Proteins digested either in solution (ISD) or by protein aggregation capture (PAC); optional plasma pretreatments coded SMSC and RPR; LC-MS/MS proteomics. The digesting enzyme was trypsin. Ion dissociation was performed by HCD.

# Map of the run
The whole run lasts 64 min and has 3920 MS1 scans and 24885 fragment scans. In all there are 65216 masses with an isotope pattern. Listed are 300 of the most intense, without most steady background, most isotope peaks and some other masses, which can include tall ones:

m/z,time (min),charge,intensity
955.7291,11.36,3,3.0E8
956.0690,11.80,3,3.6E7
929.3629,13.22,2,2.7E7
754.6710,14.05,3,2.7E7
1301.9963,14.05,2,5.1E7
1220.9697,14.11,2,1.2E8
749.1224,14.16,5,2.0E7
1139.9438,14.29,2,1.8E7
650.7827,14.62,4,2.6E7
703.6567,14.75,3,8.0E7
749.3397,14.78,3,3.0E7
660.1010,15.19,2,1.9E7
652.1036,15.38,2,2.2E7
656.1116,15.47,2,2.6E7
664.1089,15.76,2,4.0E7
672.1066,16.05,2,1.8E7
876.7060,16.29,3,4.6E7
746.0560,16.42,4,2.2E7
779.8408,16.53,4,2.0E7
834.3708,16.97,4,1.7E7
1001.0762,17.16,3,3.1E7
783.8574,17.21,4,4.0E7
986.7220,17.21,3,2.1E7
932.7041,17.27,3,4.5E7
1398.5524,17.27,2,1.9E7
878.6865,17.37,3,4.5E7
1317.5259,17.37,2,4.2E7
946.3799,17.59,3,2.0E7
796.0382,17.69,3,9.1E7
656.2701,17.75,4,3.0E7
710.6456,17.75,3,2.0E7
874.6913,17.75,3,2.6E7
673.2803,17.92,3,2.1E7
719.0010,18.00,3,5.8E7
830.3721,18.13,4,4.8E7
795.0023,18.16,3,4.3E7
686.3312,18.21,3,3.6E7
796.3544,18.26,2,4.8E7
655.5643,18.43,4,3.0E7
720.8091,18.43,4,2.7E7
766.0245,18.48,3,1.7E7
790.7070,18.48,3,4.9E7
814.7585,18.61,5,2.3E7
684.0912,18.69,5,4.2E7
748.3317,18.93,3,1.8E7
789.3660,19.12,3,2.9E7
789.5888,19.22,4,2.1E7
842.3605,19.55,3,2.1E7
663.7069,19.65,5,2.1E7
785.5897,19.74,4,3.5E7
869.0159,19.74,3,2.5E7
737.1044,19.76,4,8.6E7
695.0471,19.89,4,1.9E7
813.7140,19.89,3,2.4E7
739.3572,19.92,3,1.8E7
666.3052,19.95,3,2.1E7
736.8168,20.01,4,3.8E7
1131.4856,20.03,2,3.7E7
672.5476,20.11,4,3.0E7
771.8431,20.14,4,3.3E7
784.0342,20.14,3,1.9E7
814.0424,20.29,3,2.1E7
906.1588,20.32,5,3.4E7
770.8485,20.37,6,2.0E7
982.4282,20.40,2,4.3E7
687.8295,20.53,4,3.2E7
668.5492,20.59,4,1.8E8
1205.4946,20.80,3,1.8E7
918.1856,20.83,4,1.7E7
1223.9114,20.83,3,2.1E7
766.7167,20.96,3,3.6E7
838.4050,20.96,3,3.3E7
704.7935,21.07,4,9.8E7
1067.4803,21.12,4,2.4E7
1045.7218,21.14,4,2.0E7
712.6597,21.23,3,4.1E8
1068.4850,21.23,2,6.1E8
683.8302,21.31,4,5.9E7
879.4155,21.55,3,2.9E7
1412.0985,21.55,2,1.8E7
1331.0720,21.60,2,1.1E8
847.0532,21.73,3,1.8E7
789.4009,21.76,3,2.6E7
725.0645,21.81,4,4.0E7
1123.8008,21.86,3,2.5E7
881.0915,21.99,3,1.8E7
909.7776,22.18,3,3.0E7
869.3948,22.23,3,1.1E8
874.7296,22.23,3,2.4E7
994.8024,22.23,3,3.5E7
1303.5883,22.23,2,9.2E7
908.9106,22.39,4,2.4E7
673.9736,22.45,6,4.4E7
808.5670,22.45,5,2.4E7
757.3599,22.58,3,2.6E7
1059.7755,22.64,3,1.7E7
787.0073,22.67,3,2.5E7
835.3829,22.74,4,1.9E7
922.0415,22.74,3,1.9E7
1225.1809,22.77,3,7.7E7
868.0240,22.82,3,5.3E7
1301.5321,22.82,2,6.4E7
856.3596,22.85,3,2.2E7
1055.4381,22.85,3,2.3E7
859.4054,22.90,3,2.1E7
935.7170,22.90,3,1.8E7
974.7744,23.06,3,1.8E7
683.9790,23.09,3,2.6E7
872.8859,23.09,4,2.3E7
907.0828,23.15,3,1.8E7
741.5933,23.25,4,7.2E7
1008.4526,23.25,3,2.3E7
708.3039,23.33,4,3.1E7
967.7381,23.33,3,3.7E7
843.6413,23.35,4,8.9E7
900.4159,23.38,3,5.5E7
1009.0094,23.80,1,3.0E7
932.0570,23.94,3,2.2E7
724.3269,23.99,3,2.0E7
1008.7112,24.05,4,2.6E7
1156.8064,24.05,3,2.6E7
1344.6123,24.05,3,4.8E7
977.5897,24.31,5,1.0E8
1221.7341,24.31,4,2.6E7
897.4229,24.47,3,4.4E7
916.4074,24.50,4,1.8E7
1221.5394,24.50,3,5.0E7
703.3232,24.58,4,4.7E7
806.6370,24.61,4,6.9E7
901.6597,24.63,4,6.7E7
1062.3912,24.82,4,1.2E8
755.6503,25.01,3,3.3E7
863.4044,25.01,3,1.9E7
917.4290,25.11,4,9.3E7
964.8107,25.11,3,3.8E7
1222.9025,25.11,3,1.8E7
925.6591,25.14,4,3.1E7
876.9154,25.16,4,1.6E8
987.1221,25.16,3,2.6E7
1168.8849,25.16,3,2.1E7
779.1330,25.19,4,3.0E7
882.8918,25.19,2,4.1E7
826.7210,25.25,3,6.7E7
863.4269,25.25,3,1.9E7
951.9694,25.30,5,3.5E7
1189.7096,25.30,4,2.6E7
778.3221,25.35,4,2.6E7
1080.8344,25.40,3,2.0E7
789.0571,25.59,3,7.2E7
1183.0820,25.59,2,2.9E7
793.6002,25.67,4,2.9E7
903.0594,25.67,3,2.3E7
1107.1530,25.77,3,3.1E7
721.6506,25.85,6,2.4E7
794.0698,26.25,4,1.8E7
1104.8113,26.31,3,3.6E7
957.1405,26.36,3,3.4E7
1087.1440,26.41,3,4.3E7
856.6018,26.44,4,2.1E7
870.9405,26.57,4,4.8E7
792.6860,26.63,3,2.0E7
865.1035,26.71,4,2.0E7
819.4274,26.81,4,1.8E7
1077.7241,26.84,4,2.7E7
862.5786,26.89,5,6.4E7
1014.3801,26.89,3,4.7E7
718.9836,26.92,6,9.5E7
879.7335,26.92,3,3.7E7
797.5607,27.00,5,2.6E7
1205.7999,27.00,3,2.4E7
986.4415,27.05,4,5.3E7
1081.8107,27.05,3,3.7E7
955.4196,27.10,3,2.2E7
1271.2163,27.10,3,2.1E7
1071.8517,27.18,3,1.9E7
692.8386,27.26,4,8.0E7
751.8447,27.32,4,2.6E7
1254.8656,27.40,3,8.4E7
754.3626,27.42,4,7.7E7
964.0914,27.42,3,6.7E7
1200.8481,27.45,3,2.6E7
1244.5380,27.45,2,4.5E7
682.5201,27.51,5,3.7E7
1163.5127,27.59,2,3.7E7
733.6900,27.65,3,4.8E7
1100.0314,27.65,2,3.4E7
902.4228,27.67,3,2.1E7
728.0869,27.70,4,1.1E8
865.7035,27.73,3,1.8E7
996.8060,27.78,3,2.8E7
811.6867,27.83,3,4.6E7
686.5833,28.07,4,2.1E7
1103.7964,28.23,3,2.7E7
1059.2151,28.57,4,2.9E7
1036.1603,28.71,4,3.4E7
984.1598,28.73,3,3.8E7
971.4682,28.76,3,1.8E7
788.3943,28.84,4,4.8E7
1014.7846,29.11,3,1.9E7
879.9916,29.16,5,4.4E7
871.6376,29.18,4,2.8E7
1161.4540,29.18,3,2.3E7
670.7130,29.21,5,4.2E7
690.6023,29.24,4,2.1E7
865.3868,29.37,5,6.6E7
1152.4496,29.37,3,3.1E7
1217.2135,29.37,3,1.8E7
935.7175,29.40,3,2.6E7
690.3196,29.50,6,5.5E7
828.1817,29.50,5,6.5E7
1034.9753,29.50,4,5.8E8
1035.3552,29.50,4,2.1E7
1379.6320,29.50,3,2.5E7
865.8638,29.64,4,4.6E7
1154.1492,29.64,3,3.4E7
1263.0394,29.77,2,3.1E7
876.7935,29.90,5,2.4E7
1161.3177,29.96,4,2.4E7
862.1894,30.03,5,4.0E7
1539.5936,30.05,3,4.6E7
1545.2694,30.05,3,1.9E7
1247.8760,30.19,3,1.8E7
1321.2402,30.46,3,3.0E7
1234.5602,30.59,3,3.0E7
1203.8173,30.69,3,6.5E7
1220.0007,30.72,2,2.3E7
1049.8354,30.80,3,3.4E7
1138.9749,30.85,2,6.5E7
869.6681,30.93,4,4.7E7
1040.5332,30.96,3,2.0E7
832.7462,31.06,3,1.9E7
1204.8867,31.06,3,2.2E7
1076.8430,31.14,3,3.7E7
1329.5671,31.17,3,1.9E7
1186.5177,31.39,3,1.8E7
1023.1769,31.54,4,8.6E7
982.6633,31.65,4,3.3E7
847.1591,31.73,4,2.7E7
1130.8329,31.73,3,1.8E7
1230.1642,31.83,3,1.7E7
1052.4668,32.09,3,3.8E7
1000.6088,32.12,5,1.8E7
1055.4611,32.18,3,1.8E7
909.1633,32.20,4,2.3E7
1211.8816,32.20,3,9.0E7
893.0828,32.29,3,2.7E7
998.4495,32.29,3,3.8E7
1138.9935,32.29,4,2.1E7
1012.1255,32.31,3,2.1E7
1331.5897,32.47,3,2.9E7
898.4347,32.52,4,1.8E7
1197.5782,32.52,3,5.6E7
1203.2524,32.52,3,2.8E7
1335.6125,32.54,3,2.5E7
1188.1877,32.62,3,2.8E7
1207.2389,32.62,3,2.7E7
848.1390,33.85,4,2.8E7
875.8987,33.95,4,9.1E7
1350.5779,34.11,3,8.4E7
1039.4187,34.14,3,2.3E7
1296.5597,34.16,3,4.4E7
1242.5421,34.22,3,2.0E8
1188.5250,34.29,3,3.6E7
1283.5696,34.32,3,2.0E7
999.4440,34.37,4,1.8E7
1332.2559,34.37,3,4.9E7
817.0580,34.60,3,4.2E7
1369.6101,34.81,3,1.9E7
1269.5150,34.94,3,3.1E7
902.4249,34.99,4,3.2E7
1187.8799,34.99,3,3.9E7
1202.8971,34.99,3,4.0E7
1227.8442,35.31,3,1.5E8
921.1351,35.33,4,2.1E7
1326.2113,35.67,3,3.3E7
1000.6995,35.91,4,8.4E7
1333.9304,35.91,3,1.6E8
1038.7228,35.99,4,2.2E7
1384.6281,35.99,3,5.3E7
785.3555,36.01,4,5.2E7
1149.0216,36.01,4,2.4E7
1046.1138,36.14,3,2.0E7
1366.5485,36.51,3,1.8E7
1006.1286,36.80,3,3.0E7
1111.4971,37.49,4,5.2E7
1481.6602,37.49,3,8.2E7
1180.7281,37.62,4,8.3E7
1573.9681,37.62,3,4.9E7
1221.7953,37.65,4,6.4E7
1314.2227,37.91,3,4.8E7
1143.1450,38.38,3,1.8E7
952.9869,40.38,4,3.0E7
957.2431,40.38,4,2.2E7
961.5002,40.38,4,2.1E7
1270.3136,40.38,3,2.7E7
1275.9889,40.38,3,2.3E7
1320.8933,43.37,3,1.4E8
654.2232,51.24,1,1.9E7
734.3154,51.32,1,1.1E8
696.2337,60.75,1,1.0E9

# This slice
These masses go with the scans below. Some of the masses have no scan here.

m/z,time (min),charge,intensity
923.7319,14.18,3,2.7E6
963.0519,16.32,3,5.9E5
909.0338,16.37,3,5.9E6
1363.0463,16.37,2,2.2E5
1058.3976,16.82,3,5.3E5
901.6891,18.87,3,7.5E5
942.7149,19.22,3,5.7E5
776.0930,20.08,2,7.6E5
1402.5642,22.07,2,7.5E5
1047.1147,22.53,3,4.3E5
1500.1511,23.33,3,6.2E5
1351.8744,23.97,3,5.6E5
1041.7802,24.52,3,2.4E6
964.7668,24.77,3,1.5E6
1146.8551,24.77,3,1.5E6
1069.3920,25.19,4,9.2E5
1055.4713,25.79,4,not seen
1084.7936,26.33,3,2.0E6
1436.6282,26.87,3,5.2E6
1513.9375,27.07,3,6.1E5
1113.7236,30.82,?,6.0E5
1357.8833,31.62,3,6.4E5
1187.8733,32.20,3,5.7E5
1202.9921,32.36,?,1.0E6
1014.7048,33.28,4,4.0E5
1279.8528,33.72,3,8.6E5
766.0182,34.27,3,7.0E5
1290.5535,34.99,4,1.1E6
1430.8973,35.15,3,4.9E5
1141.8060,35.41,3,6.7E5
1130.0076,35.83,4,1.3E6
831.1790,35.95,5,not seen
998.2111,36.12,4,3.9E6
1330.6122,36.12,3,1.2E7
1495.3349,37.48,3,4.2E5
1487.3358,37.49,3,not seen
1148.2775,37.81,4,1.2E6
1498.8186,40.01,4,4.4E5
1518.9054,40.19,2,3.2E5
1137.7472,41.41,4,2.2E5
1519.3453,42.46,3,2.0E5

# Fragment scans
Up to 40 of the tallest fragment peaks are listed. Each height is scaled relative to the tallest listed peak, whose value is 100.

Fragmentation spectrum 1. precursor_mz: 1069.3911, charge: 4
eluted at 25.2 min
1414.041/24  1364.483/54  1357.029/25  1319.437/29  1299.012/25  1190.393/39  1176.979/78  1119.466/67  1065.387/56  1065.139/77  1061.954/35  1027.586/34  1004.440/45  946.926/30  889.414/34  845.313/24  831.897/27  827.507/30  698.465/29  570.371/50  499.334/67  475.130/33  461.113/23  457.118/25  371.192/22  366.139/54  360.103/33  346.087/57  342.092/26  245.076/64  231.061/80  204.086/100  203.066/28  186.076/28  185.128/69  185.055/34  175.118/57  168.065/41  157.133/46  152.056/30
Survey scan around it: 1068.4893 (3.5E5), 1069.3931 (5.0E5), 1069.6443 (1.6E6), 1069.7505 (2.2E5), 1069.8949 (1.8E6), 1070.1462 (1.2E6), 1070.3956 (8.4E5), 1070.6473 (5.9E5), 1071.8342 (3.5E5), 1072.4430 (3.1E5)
Ions assigned:
- 231.06: int. DD
- 1176.98: y20++
- 1065.14: precursor-NH3++++
- 185.13: b2
- 499.33: y4
- 1119.47: y19++
- 245.08: int. DE
- 346.09: int. DDD
- 1065.39: precursor-NH3++++ isotope
- 570.37: y5
- 157.13: a2
- 1004.44: y17++
- 1190.39: b11
- 1061.95: y18++
- 889.41: y15++
- 1027.59: y9
- 360.10: int. DED
- 475.13: int. DEDD
- 827.51: y7
- 946.93: y16++
- 698.47: y6
- 1319.44: b12
- 203.07: int. DD-CO
- 831.90: y14++
- 342.09: int. DED-H2O
- 1299.01: y22++
- 845.31: b8
- 1414.04: y24++
- 461.11: int. DDDD
- 371.19: b4
Interpretation: LAADEDDDDDDEEDDDEDDDDDDFDDEEAEEKAPVK[Formyl]K (prob. 80%)

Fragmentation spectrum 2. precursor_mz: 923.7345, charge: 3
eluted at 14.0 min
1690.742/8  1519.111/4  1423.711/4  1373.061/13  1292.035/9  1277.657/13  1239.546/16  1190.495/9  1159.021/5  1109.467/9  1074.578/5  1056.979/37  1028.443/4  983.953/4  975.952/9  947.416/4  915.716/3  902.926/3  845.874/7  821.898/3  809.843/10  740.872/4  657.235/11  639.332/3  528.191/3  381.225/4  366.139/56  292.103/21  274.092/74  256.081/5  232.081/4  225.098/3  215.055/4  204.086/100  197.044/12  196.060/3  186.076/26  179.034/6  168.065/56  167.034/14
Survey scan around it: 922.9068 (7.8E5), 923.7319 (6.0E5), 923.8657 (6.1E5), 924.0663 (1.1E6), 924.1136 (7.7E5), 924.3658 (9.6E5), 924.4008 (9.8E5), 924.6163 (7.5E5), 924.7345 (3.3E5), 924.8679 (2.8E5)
Ions assigned: none made
Interpretation: unidentified

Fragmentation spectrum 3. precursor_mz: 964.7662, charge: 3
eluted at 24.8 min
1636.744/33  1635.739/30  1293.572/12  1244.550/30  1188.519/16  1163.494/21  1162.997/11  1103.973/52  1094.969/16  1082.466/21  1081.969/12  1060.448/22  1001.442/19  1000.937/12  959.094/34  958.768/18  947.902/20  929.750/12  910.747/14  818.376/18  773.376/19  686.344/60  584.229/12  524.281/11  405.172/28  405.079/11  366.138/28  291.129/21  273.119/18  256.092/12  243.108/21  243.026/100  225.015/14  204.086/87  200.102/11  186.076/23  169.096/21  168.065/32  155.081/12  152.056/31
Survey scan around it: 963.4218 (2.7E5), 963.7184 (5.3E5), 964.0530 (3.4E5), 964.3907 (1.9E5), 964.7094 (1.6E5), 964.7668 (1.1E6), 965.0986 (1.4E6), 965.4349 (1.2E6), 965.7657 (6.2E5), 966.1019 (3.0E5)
Ions assigned:
- 686.34: y7
- 1103.97: b23++
- 959.09: precursor-NH3+++
- 1244.55: b26++
- 405.17: y4
- 1060.45: b22++
- 291.13: y3
- 947.90: b19++
- 773.38: y8
- 958.77: precursor-H2O+++
- 273.12: y3-H2O
- 1094.97: b23-H2O++
- 584.23: b6-H2O
- 524.28: int. PALNQ
- 200.10: b2
Interpretation: QAEGSEPTSGTEGPEHSVNGPASPALNQGS (prob. 60%)

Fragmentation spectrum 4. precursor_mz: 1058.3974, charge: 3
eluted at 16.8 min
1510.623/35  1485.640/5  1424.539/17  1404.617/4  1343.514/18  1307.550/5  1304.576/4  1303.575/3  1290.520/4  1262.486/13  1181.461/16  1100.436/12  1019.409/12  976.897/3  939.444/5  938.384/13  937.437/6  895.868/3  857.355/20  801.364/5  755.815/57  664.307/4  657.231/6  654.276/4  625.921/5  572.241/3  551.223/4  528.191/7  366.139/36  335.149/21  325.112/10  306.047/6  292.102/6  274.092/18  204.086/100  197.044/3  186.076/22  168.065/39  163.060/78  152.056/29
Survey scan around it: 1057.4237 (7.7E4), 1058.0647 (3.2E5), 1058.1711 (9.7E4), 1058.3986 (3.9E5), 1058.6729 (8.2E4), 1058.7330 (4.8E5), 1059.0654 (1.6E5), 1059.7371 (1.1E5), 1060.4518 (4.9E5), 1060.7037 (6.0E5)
Ions assigned:
- 204.09: oxonium HexNAc
- 755.82: Y1++
- 168.07: oxonium HexNAc-2H2O
- 366.14: oxonium HexHexNAc
- 1510.62: Y1
- 186.08: oxonium HexNAc-H2O
- 335.15: y2
- 857.36: Y2++
- 938.38: Y3++
- 1019.41: Y4++
- 1100.44: Y5++
- 528.19: oxonium Hex2HexNAc
- 625.92: Y3+++
- 1307.55: Y0
- 801.36: y6
- 551.22: y4
- 654.28: Y0++
- 664.31: y5
Interpretation: SNSSMHITDC[Carbamidomethyl]R carrying about 1865 Da of N-glycan of unsettled composition, taking the precursor as the M+1 isotope peak (prob. 90%)

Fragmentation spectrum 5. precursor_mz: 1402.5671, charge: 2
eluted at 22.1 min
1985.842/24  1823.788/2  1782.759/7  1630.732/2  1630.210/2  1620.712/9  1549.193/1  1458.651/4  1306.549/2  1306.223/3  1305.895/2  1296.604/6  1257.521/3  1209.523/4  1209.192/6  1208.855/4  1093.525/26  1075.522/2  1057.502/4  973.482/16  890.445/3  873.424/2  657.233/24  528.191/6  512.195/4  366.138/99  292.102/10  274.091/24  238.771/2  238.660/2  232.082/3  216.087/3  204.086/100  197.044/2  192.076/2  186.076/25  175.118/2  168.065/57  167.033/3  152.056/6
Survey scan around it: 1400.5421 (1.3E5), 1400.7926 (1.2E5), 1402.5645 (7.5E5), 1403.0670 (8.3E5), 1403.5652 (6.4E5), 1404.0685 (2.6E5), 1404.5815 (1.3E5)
Ions assigned: none made
Interpretation: no confident match

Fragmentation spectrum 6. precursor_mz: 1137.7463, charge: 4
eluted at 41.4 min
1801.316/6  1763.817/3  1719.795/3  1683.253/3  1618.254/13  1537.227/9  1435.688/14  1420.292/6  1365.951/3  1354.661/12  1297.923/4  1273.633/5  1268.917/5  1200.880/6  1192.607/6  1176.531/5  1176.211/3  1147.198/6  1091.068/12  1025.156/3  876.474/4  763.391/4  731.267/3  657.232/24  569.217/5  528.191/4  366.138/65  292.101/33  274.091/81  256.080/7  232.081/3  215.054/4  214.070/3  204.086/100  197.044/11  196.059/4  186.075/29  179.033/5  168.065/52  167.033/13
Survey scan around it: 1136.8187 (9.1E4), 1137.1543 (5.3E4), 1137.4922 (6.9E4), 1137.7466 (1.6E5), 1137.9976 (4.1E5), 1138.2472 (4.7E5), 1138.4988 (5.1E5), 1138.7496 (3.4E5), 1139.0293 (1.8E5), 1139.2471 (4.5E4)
Ions assigned: none made
Interpretation: not identified

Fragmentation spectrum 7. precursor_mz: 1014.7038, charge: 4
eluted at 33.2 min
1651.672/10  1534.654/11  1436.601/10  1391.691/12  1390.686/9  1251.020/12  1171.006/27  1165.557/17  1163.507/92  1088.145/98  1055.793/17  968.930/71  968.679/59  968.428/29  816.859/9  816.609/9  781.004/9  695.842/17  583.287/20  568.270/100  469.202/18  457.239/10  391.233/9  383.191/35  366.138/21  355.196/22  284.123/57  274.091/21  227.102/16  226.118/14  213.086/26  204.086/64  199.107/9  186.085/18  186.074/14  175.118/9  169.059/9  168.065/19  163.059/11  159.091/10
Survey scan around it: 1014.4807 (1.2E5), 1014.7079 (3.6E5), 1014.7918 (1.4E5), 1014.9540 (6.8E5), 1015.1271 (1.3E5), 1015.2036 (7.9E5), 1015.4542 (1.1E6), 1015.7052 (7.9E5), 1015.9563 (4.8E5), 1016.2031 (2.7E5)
Ions assigned:
- 568.27: b6
- 1088.15: y27+++
- 1163.51: y29+++
- 968.93: y33++++ 2nd isotope
- 968.68: y33++++ isotope
- 284.12: int. PDA
- 383.19: int. PDAV
- 968.43: y33++++
- 1171.01: y19++
- 213.09: int. PD
- 186.09: b2
- 469.20: b5
- 1055.79: y26+++
- 227.10: int. PE
- 226.12: int. QP
- 1251.02: y20++
- 1534.65: y25++
- 1436.60: y23++
- 159.09: W immonium
- 391.23: int. PPPV
- 781.00: y19+++
- 169.06: b2-NH3
- 175.12: y1
- 199.11: int. PT
Interpretation: GQPDAVPEPPPVGWQC[Carbamidomethyl]PGC[Carbamidomethyl]TFINKPTRPGC[Carbamidomethyl]EMC[Carbamidomethyl]C[Carbamidomethyl]R (prob. 90%)

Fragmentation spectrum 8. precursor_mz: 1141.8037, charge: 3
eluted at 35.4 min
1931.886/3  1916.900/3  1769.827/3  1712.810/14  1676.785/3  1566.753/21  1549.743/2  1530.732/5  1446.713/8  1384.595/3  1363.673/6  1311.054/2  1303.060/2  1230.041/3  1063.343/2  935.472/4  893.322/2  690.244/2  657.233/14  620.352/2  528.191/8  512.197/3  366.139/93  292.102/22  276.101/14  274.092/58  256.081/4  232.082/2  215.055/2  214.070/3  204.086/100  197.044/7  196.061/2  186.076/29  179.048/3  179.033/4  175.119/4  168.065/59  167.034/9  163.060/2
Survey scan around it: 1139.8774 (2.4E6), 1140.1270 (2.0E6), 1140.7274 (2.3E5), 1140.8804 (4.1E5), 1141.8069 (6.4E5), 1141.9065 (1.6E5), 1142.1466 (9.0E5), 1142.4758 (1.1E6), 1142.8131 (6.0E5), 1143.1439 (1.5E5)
Ions assigned:
- 204.09: oxonium HexNAc
- 366.14: oxonium HexHexNAc
- 168.07: oxonium HexNAc-2H2O
- 274.09: oxonium NeuAc-H2O
- 186.08: oxonium HexNAc-H2O
- 292.10: oxonium NeuAc
- 1566.75: Y1
- 657.23: oxonium HexHexNAcNeuAc
- 1712.81: Y1+Fuc
- 528.19: oxonium Hex2HexNAc
- 1363.67: Y0
- 175.12: y1
- 935.47: y7
- 1769.83: Y2
- 1931.89: Y3
- 512.20: oxonium HexHexNAcFuc
- 620.35: y5
Interpretation: N[Glycan:HexNAc4Hex5Fuc1NeuAc1]NTVWEFANIR (prob. 90%)

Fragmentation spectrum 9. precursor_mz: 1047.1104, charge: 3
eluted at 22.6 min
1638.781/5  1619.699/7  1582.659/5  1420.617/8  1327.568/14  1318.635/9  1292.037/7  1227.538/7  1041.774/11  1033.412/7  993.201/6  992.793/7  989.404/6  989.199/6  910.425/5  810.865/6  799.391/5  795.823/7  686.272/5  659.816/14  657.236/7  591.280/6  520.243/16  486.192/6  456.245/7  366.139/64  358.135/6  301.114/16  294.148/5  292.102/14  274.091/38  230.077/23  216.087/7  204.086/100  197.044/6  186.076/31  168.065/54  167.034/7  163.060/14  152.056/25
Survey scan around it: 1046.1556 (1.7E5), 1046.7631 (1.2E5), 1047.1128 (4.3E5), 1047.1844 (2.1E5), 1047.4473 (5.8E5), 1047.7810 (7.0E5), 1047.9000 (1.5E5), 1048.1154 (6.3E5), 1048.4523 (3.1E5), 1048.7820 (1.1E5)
Ions assigned:
- 230.08: b2
- 301.11: b3
- 520.24: y4
- 1327.57: y24++
- 659.82: y12++
- 1318.64: y12
- 456.25: y4-CH4SO
- 1227.54: y22++
- 358.14: b4
- 486.19: b5
- 591.28: y5
- 910.43: y17++
- 294.15: y2
- 686.27: b7
Interpretation: NDAGQAEC[Carbamidomethyl]SC[Carbamidomethyl]QVTVDDAPASENTKAPEM[Oxidation]K (prob. 90%)

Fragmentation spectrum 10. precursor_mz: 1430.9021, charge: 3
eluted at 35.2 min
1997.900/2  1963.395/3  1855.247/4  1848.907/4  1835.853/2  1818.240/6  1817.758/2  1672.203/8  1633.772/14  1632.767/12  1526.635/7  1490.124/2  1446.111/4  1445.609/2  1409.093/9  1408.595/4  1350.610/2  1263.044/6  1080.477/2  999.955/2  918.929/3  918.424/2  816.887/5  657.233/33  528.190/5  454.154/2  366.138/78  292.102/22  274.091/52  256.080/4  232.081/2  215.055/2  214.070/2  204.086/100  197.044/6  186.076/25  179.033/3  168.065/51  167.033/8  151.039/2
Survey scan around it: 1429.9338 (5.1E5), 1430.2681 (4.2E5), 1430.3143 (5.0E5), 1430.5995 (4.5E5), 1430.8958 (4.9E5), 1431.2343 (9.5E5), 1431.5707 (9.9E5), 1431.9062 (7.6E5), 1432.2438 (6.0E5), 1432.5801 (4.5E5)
Ions assigned: none made
Interpretation: none found

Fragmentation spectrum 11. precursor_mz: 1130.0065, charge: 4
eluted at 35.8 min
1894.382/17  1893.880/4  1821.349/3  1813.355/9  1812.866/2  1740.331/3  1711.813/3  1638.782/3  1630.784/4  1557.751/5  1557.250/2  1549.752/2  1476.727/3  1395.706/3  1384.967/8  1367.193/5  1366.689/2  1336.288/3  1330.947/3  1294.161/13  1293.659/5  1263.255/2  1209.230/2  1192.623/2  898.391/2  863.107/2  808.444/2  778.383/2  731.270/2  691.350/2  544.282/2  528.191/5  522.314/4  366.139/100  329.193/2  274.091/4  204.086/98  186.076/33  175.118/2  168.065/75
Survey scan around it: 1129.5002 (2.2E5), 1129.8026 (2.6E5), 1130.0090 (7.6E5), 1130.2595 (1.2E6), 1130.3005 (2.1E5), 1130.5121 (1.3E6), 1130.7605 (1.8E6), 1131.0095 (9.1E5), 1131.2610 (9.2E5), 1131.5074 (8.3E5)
Ions assigned: none made
Interpretation: not identified

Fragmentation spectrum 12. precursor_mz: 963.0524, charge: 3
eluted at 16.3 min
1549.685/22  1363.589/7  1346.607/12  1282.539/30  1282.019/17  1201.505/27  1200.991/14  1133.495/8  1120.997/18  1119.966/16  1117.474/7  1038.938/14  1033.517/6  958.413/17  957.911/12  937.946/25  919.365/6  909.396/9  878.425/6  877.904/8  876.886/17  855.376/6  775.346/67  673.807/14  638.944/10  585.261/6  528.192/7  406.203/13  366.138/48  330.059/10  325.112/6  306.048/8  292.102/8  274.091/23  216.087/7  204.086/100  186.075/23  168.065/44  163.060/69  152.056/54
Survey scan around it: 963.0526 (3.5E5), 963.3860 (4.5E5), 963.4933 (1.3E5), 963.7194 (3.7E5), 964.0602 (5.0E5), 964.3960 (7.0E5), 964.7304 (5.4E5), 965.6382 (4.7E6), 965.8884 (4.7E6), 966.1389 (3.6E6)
Ions assigned:
- 204.09: oxonium HexNAc
- 775.35: Y1++
- 366.14: oxonium HexHexNAc
- 168.07: oxonium HexNAc-2H2O
- 186.08: oxonium HexNAc-H2O
- 1549.69: Y1
- 876.89: Y2++
- 958.41: Y3++ isotope
- 1119.97: Y5++
- 673.81: Y0++
- 1038.94: Y4++
- 406.20: y4
- 1346.61: Y0
- 957.91: Y3++
- 638.94: Y3+++
- 1133.50: y10
- 528.19: oxonium Hex2HexNAc
- 919.37: y8
Interpretation: NVTLHC[Carbamidomethyl]TDGSSR plus an N-glycan near 1541 Da; its composition is open (prob. 90%)

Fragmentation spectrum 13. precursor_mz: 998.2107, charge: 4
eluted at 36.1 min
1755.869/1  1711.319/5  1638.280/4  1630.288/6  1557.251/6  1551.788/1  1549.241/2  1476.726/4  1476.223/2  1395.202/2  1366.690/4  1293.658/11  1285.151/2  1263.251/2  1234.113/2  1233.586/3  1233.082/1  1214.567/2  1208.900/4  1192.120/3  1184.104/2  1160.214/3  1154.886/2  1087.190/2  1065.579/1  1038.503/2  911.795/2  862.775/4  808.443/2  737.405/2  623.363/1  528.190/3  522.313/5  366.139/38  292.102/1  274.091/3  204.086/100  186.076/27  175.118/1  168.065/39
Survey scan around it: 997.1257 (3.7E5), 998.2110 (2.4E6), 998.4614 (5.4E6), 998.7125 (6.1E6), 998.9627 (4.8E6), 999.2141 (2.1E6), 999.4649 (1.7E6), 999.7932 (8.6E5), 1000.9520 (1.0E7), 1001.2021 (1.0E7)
Ions assigned:
- 204.09: oxonium HexNAc
- 168.07: oxonium HexNAc-2H2O
- 366.14: oxonium HexHexNAc
- 186.08: oxonium HexNAc-H2O
- 1293.66: Y1++
- 1557.25: Y4++
- 522.31: y4
- 1476.73: Y3++ isotope
- 862.78: Y1+++
- 1366.69: Y1+Fuc++
- 1638.28: Y5++
- 528.19: oxonium Hex2HexNAc
- 1192.12: Y0++
- 737.41: y6
- 1476.22: Y3++
- 1395.20: Y2++
- 1038.50: Y4+++
- 808.44: y7
- 1065.58: y10
- 623.36: y5
- 1551.79: y15
- 175.12: y1
Interpretation: LGLSFNSISAVDNGSLANTPHLR, glycosylated (about 1607 Da of glycan, composition uncertain) (prob. 90%)

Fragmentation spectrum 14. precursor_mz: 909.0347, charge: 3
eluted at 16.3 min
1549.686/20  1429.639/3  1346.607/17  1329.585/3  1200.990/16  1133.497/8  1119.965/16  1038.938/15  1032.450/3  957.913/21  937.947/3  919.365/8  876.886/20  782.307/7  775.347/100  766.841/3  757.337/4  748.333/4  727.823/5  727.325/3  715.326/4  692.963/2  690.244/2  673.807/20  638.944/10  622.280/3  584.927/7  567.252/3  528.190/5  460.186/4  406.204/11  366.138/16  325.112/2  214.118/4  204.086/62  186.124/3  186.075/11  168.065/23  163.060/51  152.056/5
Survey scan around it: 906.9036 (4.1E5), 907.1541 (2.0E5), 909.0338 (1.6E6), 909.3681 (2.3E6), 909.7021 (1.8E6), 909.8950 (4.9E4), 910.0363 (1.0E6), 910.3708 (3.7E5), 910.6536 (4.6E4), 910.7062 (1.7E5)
Ions assigned:
- 775.35: Y1++
- 204.09: oxonium HexNAc
- 168.07: oxonium HexNAc-2H2O
- 957.91: Y3++
- 1549.69: Y1
- 876.89: Y2++
- 673.81: Y0++
- 1346.61: Y0
- 366.14: oxonium HexHexNAc
- 1119.97: Y5++
- 1038.94: Y4++
- 406.20: y4
- 186.08: oxonium HexNAc-H2O
- 638.94: Y3+++
- 919.37: y8
- 1133.50: y10
- 782.31: y7
- 584.93: Y2+++
- 528.19: oxonium Hex2HexNAc
- 460.19: y8++
- 214.12: b2
- 622.28: y6
- 567.25: y10++
- 186.12: a2
- 1032.45: y9
- 692.96: Y4+++
Interpretation: N[Glycan:HexNAc2Hex6]VTLHC[Carbamidomethyl]TDGSSR (prob. 90%)

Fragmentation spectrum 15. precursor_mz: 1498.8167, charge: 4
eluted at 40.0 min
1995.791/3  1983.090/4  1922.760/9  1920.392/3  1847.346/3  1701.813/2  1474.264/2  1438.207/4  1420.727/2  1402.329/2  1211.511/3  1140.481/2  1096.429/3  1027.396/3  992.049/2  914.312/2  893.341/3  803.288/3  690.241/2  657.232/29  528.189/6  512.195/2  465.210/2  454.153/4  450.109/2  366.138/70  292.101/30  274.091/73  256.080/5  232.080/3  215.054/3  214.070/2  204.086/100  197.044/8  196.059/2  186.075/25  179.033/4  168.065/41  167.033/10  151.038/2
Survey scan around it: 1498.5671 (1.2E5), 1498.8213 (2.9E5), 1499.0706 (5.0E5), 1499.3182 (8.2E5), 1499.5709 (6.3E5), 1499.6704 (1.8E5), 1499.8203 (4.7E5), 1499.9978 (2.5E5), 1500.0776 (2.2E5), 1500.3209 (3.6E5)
Ions assigned: none made
Interpretation: no peptide assigned

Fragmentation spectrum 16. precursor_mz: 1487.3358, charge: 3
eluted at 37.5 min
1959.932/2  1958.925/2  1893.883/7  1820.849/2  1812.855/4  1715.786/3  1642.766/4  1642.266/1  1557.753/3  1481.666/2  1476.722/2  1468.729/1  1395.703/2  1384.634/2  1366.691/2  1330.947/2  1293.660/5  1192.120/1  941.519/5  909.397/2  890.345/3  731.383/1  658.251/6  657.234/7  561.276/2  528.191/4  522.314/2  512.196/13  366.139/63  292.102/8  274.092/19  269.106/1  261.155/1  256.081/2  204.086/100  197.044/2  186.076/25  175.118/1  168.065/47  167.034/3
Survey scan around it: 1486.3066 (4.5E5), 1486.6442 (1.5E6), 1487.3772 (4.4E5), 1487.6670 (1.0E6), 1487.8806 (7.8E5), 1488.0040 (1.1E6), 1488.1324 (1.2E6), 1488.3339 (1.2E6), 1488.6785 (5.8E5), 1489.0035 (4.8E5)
Ions assigned: none made
Interpretation: not identified

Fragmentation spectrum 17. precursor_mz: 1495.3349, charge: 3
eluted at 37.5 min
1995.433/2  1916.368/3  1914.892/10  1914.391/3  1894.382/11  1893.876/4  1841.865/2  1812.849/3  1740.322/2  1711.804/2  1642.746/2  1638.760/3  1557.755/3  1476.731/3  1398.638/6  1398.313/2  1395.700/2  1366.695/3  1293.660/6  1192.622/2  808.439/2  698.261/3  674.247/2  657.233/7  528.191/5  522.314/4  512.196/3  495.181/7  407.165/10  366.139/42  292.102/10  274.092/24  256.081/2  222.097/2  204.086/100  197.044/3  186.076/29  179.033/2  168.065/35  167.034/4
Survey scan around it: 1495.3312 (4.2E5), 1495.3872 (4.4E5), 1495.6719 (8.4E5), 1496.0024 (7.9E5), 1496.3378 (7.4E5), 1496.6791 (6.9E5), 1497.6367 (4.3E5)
Ions assigned: none made
Interpretation: not identified

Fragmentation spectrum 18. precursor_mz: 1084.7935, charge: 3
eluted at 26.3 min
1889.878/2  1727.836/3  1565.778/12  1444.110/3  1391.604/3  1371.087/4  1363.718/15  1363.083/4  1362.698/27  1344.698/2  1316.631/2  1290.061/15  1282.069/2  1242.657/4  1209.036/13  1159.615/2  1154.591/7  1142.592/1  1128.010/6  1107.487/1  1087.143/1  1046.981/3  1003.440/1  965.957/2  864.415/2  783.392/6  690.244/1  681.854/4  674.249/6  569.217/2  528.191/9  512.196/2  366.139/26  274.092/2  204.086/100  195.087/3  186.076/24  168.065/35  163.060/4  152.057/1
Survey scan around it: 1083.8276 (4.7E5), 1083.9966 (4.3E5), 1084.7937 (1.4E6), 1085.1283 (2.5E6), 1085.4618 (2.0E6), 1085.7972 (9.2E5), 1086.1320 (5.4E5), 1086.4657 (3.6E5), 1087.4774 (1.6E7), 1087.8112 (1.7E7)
Ions assigned: none made
Interpretation: unassigned

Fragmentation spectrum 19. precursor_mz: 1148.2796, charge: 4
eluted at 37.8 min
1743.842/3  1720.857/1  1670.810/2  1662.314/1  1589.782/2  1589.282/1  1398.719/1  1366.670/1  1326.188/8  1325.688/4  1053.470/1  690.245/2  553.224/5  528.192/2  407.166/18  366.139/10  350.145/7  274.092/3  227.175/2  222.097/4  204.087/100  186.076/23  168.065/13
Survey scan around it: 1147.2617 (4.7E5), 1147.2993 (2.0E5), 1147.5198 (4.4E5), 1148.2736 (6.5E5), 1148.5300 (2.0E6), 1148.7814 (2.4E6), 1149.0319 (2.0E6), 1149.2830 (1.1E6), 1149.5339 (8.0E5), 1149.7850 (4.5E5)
Ions assigned: none made
Interpretation: no confident match

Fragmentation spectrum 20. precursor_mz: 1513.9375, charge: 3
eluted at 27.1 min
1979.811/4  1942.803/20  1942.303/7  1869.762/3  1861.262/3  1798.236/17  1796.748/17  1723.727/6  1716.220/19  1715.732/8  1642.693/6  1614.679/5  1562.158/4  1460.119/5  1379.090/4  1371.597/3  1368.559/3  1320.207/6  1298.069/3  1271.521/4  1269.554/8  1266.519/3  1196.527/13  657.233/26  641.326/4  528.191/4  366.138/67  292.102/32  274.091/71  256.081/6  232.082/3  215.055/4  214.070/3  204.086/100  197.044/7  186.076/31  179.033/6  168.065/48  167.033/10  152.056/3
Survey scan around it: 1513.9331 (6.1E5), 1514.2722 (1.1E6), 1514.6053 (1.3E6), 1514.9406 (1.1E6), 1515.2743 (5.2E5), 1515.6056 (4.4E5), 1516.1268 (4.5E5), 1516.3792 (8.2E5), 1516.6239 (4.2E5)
Ions assigned: none made
Interpretation: none found

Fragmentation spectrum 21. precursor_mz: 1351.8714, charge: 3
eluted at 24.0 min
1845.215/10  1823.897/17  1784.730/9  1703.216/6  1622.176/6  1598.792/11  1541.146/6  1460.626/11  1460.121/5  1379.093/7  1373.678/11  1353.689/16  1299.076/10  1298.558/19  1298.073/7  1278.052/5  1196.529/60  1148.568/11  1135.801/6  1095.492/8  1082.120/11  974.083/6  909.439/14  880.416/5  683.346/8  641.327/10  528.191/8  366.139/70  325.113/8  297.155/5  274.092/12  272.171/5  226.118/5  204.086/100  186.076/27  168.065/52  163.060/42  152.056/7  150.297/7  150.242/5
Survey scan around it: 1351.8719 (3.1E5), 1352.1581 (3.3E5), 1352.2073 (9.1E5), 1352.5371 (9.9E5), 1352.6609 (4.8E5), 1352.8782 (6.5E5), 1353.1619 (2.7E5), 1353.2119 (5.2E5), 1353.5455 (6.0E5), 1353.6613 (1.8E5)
Ions assigned: none made
Interpretation: no confident match

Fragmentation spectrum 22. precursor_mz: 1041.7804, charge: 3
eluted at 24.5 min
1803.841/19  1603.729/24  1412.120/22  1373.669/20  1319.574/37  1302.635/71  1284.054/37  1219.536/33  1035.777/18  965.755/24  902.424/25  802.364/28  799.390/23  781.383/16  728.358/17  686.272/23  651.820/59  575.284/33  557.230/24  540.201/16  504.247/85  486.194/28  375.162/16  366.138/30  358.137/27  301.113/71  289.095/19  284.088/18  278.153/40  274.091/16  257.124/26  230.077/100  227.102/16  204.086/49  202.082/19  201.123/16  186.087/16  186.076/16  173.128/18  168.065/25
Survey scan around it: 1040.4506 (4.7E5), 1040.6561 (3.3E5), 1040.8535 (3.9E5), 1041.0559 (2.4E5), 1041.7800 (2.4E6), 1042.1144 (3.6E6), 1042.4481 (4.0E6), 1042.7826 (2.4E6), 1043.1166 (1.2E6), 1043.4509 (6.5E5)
Relative to scan 9, the neutral mass is about 15.99 Da lighter. Recurring here: that scan's b2, b3, b4, b5 and b7. Shifted by that mass, divided by the ion's charge: scan 9's y2 to 278.15, y4 to 504.25, y5 to 575.28, y12 to 1302.64, y12++ to 651.82.
Ions assigned:
- 230.08: b2
- 504.25: y4
- 301.11: b3
- 1302.64: y12
- 651.82: y12++
- 278.15: y2
- 1319.57: y24++
- 1284.05: y23++
- 575.28: y5
- 1219.54: y22++
- 802.36: y15++
- 486.19: b5
- 358.14: b4
- 257.12: int. AGQ
- 902.42: y17++
- 1603.73: y15
- 557.23: b6
- 686.27: b7
- 1412.12: y26++
- 1373.67: y13
- 202.08: a2
- 1803.84: y17
- 289.10: int. C[Carbamidomethyl]Q
- 284.09: b3-NH3
- 173.13: int. VT-CO
- 1035.78: precursor-H2O+++
- 540.20: b6-NH3
- 227.10: int. PE
- 186.09: int. GQ
- 201.12: int. VT
Interpretation: NDAGQAEC[Carbamidomethyl]SC[Carbamidomethyl]QVTVDDAPASENTKAPEMK (prob. 90%)

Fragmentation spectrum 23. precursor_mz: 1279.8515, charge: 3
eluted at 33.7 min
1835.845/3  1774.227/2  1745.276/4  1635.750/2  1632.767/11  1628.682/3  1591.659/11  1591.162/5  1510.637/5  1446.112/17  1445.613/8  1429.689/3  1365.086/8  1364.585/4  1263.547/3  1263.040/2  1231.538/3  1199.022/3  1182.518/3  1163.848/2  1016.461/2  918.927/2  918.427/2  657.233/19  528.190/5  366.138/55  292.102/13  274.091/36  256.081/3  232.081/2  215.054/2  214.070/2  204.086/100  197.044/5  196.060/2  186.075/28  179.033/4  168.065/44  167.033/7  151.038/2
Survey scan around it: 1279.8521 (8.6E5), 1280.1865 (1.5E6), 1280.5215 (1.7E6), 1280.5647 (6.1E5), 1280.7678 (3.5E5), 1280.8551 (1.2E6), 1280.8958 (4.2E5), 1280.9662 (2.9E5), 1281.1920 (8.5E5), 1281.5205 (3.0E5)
Ions assigned: none made
Interpretation: none found

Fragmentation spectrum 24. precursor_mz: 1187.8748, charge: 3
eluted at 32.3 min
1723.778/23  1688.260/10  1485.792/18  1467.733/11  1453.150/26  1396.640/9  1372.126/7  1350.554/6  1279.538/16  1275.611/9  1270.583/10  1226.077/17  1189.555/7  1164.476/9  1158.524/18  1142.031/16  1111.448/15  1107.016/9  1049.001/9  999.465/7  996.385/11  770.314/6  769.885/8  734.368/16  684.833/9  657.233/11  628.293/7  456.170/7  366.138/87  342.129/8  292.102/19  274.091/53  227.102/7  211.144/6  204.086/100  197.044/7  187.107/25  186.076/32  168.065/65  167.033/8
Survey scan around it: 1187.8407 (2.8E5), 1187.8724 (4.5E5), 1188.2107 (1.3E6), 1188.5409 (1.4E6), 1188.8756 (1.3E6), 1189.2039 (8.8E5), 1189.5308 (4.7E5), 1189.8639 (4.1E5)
Ions assigned:
- 187.11: y2
- 1723.78: b37++
- 1158.52: b12
- 1226.08: b26++
- 1279.54: y14
- 734.37: b15++
- 1142.03: b24++
- 1111.45: y12
- 996.39: y11-H2O
- 1467.73: b15
- 1688.26: b36++
- 684.83: b14++
- 1049.00: b22++
- 1164.48: y13-H2O
- 1396.64: b29++
- 769.89: b16++
- 342.13: int. PDE
- 628.29: b13++
- 999.47: b21++
- 456.17: int. PEGGD
Interpretation: SGSGPSLKGEEEPLVASEDGAVDAPAPDEPEGGDGAAP (prob. 90%)

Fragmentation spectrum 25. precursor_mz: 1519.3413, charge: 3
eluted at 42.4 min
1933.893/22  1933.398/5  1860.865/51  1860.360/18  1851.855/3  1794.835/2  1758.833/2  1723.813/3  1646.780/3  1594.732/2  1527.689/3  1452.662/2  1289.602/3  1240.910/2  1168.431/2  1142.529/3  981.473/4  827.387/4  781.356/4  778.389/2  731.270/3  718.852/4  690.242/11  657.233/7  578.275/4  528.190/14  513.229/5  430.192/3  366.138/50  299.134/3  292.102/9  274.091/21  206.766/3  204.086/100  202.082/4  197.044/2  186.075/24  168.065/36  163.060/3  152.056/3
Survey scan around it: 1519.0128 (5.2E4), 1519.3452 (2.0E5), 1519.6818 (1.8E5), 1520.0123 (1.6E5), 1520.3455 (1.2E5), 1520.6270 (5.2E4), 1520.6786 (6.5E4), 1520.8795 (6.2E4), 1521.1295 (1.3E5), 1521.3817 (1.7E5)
Ions assigned:
- 204.09: oxonium HexNAc
- 1860.87: Y1++ isotope
- 366.14: oxonium HexHexNAc
- 168.07: oxonium HexNAc-2H2O
- 186.08: oxonium HexNAc-H2O
- 1933.89: Y1+Fuc++ isotope
- 1860.36: Y1++
- 528.19: oxonium Hex2HexNAc
- 1933.40: Y1+Fuc++
- 513.23: int. PSNVD
- 578.28: y5
- 827.39: b8
- 202.08: b2
- 1289.60: b12
- 430.19: b4
- 299.13: int. PSN
- 1142.53: b11
- 1723.81: y16
- 1452.66: b13
- 1794.84: y17
- 1594.73: b15
- 1758.83: Y0++
- 778.39: y7
Interpretation: SNLDPSNVDSLFYAAQASQALSGC[Carbamidomethyl]EISISNETK, glycosylated (about 1038 Da of glycan, composition uncertain), taking the precursor as the M+1 isotope peak (prob. 90%)

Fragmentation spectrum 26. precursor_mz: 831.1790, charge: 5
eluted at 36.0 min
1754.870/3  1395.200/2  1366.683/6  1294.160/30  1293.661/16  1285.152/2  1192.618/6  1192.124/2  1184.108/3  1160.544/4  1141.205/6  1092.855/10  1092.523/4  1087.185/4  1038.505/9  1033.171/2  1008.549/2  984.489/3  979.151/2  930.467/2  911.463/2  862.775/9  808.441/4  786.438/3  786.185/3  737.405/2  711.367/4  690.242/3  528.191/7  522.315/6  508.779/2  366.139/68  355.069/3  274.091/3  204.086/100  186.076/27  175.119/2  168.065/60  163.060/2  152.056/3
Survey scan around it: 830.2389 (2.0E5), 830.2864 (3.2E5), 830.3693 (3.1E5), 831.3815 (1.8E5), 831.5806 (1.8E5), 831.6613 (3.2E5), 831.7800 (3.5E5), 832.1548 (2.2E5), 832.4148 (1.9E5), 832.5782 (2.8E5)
Ions assigned:
- 204.09: oxonium HexNAc
- 366.14: oxonium HexHexNAc
- 168.07: oxonium HexNAc-2H2O
- 1294.16: Y1++ isotope
- 186.08: oxonium HexNAc-H2O
- 1293.66: Y1++
- 1092.86: Y5+++ isotope
- 1038.51: Y4+++
- 862.78: Y1+++
- 528.19: oxonium Hex2HexNAc
- 522.32: y4
- 1192.62: Y0++ isotope
- 1366.68: Y1+Fuc++
- 1092.52: Y5+++
- 808.44: y7
- 984.49: Y3+++
- 1192.12: Y0++
- 737.41: y6
- 1395.20: Y2++
- 979.15: Y2+Fuc+++
- 930.47: Y2+++
- 175.12: y1
- 911.46: Y1+Fuc+++
- 1008.55: y9
Interpretation: LGLSFNSISAVDN[Glycan:HexNAc4Hex5Fuc1]GSLANTPHLR (prob. 90%)

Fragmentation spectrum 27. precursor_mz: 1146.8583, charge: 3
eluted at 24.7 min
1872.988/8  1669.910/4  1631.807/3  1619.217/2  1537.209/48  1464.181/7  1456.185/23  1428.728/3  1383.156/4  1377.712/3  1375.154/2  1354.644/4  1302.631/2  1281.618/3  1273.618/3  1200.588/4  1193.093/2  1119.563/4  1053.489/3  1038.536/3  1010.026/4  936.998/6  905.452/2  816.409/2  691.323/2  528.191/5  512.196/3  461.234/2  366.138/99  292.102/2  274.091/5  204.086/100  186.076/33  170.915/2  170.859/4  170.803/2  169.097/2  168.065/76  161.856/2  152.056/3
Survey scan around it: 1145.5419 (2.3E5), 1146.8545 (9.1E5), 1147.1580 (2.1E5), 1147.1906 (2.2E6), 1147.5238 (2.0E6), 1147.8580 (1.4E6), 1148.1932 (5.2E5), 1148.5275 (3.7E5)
Ions assigned:
- 204.09: oxonium HexNAc
- 366.14: oxonium HexHexNAc
- 168.07: oxonium HexNAc-2H2O
- 186.08: oxonium HexNAc-H2O
- 1872.99: Y1
- 937.00: Y1++
- 528.19: oxonium Hex2HexNAc
- 1669.91: Y0
- 1200.59: Y4++
- 1010.03: Y1+Fuc++
- 1119.56: Y3++
- 512.20: oxonium HexHexNAcFuc
- 1428.73: y13
- 1281.62: Y5++
- 1038.54: Y2++
- 1377.71: b13-NH3
- 691.32: y6
- 461.23: y4
- 905.45: y8
- 169.10: int. PA
Interpretation: KIPAINQTITEANEK with an N-glycan of about 1769 Da, composition not settled (prob. 90%)

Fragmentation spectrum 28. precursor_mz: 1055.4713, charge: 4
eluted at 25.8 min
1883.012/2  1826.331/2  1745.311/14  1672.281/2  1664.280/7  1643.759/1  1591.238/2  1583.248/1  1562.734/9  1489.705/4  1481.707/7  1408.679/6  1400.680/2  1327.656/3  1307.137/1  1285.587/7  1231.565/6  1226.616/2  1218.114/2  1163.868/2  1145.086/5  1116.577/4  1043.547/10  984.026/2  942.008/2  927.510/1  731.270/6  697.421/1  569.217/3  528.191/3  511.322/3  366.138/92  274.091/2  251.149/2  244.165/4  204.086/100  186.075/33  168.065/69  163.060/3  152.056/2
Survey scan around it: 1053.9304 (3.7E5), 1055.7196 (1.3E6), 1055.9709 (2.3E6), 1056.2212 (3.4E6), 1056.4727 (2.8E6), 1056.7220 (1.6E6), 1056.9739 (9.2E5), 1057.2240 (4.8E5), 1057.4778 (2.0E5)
Ions assigned:
- 204.09: oxonium HexNAc
- 366.14: oxonium HexHexNAc
- 168.07: oxonium HexNAc-2H2O
- 186.08: oxonium HexNAc-H2O
- 1043.55: Y1++
- 1145.09: Y2++
- 1116.58: Y1+Fuc++
- 244.17: y2
- 511.32: y5
- 528.19: oxonium Hex2HexNAc
- 1218.11: Y2+Fuc++
- 274.09: oxonium NeuAc-H2O
- 251.15: b2
- 1883.01: Y0
- 942.01: Y0++
- 1307.14: Y4++
- 697.42: y7
- 927.51: y9
Interpretation: LHINHNNLTESVGPLPK carrying about 2335 Da of N-glycan of unsettled composition, taking the precursor as the M+1 isotope peak (prob. 90%)

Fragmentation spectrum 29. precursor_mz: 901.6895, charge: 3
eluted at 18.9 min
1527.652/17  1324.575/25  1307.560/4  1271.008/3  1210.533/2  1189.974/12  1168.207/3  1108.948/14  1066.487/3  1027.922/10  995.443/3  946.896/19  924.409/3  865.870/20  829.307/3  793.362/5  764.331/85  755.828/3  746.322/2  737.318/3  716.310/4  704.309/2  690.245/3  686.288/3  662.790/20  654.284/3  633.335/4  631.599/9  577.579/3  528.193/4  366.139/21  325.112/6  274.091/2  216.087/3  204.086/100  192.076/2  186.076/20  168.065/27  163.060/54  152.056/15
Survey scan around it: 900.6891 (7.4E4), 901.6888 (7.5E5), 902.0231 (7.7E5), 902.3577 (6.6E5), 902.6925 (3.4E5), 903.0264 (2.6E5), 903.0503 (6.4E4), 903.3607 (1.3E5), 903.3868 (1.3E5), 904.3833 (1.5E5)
Ions assigned:
- 204.09: oxonium HexNAc
- 764.33: Y1++
- 168.07: oxonium HexNAc-2H2O
- 1324.58: Y0
- 366.14: oxonium HexHexNAc
- 662.79: Y0++
- 865.87: Y2++
- 186.08: oxonium HexNAc-H2O
- 946.90: Y3++
- 1527.65: Y1
- 1108.95: Y5++
- 1027.92: Y4++
- 631.60: Y3+++
- 793.36: y6
- 528.19: oxonium Hex2HexNAc
- 633.34: y5
- 924.41: y7
- 1066.49: y9
- 995.44: y8
- 577.58: Y2+++
- 829.31: b8
- 1210.53: y11
Interpretation: N[Glycan:HexNAc2Hex6]GSAAMC[Carbamidomethyl]HFTTK (prob. 90%)

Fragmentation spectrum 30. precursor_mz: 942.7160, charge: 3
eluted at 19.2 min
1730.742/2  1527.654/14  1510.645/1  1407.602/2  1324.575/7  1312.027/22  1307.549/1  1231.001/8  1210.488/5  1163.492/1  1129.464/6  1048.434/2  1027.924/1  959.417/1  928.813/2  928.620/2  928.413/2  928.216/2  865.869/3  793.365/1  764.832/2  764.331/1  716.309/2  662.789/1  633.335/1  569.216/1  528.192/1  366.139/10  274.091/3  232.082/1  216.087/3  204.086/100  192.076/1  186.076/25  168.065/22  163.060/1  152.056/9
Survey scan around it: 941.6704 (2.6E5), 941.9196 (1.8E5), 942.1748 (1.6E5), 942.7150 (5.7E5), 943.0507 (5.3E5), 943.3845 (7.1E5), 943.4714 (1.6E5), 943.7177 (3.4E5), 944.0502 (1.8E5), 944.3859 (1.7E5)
Ions assigned: none made
Interpretation: no peptide assigned

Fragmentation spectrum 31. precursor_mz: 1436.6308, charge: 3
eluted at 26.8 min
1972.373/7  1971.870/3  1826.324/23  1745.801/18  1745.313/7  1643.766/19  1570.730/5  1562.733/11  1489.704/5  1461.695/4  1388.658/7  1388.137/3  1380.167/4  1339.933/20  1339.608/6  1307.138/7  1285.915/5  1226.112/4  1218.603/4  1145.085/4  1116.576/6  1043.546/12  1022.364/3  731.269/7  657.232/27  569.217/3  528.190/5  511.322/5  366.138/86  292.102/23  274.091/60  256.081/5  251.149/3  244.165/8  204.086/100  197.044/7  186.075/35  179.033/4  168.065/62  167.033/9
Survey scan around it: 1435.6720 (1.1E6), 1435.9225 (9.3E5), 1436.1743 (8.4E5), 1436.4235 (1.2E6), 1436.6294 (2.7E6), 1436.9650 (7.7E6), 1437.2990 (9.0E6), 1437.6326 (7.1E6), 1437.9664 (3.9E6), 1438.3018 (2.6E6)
Ions assigned: none made
Interpretation: unknown

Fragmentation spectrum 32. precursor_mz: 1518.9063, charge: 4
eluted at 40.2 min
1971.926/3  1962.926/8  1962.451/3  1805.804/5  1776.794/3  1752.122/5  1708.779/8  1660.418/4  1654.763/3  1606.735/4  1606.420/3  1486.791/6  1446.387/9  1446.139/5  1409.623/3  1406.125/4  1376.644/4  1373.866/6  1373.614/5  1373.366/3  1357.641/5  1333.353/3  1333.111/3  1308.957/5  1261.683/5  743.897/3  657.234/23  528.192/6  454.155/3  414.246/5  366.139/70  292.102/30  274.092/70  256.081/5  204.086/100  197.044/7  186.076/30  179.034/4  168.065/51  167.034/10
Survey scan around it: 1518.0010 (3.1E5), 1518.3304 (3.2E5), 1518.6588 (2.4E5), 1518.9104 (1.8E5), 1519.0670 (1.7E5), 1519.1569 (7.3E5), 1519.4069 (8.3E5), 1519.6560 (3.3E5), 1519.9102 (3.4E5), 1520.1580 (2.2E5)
Ions assigned: none made
Interpretation: unassigned

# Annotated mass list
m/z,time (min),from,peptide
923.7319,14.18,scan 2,unlabelled
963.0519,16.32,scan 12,NVTLHC[Carbamidomethyl]TDGSSR carrying about 1541 Da of N-glycan of unsettled composition
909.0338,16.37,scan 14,N[Glycan:HexNAc2Hex6]VTLHC[Carbamidomethyl]TDGSSR
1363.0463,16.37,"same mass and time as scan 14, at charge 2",N[Glycan:HexNAc2Hex6]VTLHC[Carbamidomethyl]TDGSSR
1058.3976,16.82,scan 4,"SNSSMHITDC[Carbamidomethyl]R carrying about 1865 Da of N-glycan of unsettled composition, taking the precursor as the M+1 isotope peak"
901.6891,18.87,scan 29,N[Glycan:HexNAc2Hex6]GSAAMC[Carbamidomethyl]HFTTK
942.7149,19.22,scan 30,unlabelled
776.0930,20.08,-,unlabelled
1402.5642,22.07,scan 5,unlabelled
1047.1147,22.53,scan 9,NDAGQAEC[Carbamidomethyl]SC[Carbamidomethyl]QVTVDDAPASENTKAPEM[Oxidation]K
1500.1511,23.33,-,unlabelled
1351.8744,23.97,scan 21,unlabelled
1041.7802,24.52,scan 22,NDAGQAEC[Carbamidomethyl]SC[Carbamidomethyl]QVTVDDAPASENTKAPEMK
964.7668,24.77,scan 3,QAEGSEPTSGTEGPEHSVNGPASPALNQGS (uncertain)
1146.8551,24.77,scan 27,KIPAINQTITEANEK carrying about 1769 Da of N-glycan of unsettled composition
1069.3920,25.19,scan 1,LAADEDDDDDDEEDDDEDDDDDDFDDEEAEEKAPVK[Formyl]K (uncertain)
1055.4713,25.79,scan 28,"LHINHNNLTESVGPLPK plus an N-glycan near 2335 Da; its composition is open, taking the precursor as the M+1 isotope peak"
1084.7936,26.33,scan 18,unlabelled
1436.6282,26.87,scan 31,unlabelled
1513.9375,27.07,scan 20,unlabelled
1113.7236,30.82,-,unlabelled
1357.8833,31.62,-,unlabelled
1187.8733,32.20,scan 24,SGSGPSLKGEEEPLVASEDGAVDAPAPDEPEGGDGAAP
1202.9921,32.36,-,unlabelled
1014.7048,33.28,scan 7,GQPDAVPEPPPVGWQC[Carbamidomethyl]PGC[Carbamidomethyl]TFINKPTRPGC[Carbamidomethyl]EMC[Carbamidomethyl]C[Carbamidomethyl]R
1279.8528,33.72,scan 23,unlabelled
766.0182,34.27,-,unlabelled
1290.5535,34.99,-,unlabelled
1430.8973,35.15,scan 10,unlabelled
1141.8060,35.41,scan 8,N[Glycan:HexNAc4Hex5Fuc1NeuAc1]NTVWEFANIR
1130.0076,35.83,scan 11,unlabelled
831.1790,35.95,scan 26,LGLSFNSISAVDN[Glycan:HexNAc4Hex5Fuc1]GSLANTPHLR
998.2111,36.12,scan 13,LGLSFNSISAVDNGSLANTPHLR carrying about 1607 Da of N-glycan of unsettled composition
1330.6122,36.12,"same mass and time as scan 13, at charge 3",LGLSFNSISAVDNGSLANTPHLR carrying about 1607 Da of N-glycan of unsettled composition
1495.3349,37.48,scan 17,unlabelled
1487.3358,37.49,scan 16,unlabelled
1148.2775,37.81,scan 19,unlabelled
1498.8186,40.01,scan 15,unlabelled
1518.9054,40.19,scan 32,unlabelled
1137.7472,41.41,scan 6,unlabelled
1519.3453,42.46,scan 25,"SNLDPSNVDSLFYAAQASQALSGC[Carbamidomethyl]EISISNETK with an N-glycan of about 1038 Da, composition not settled, taking the precursor as the M+1 isotope peak"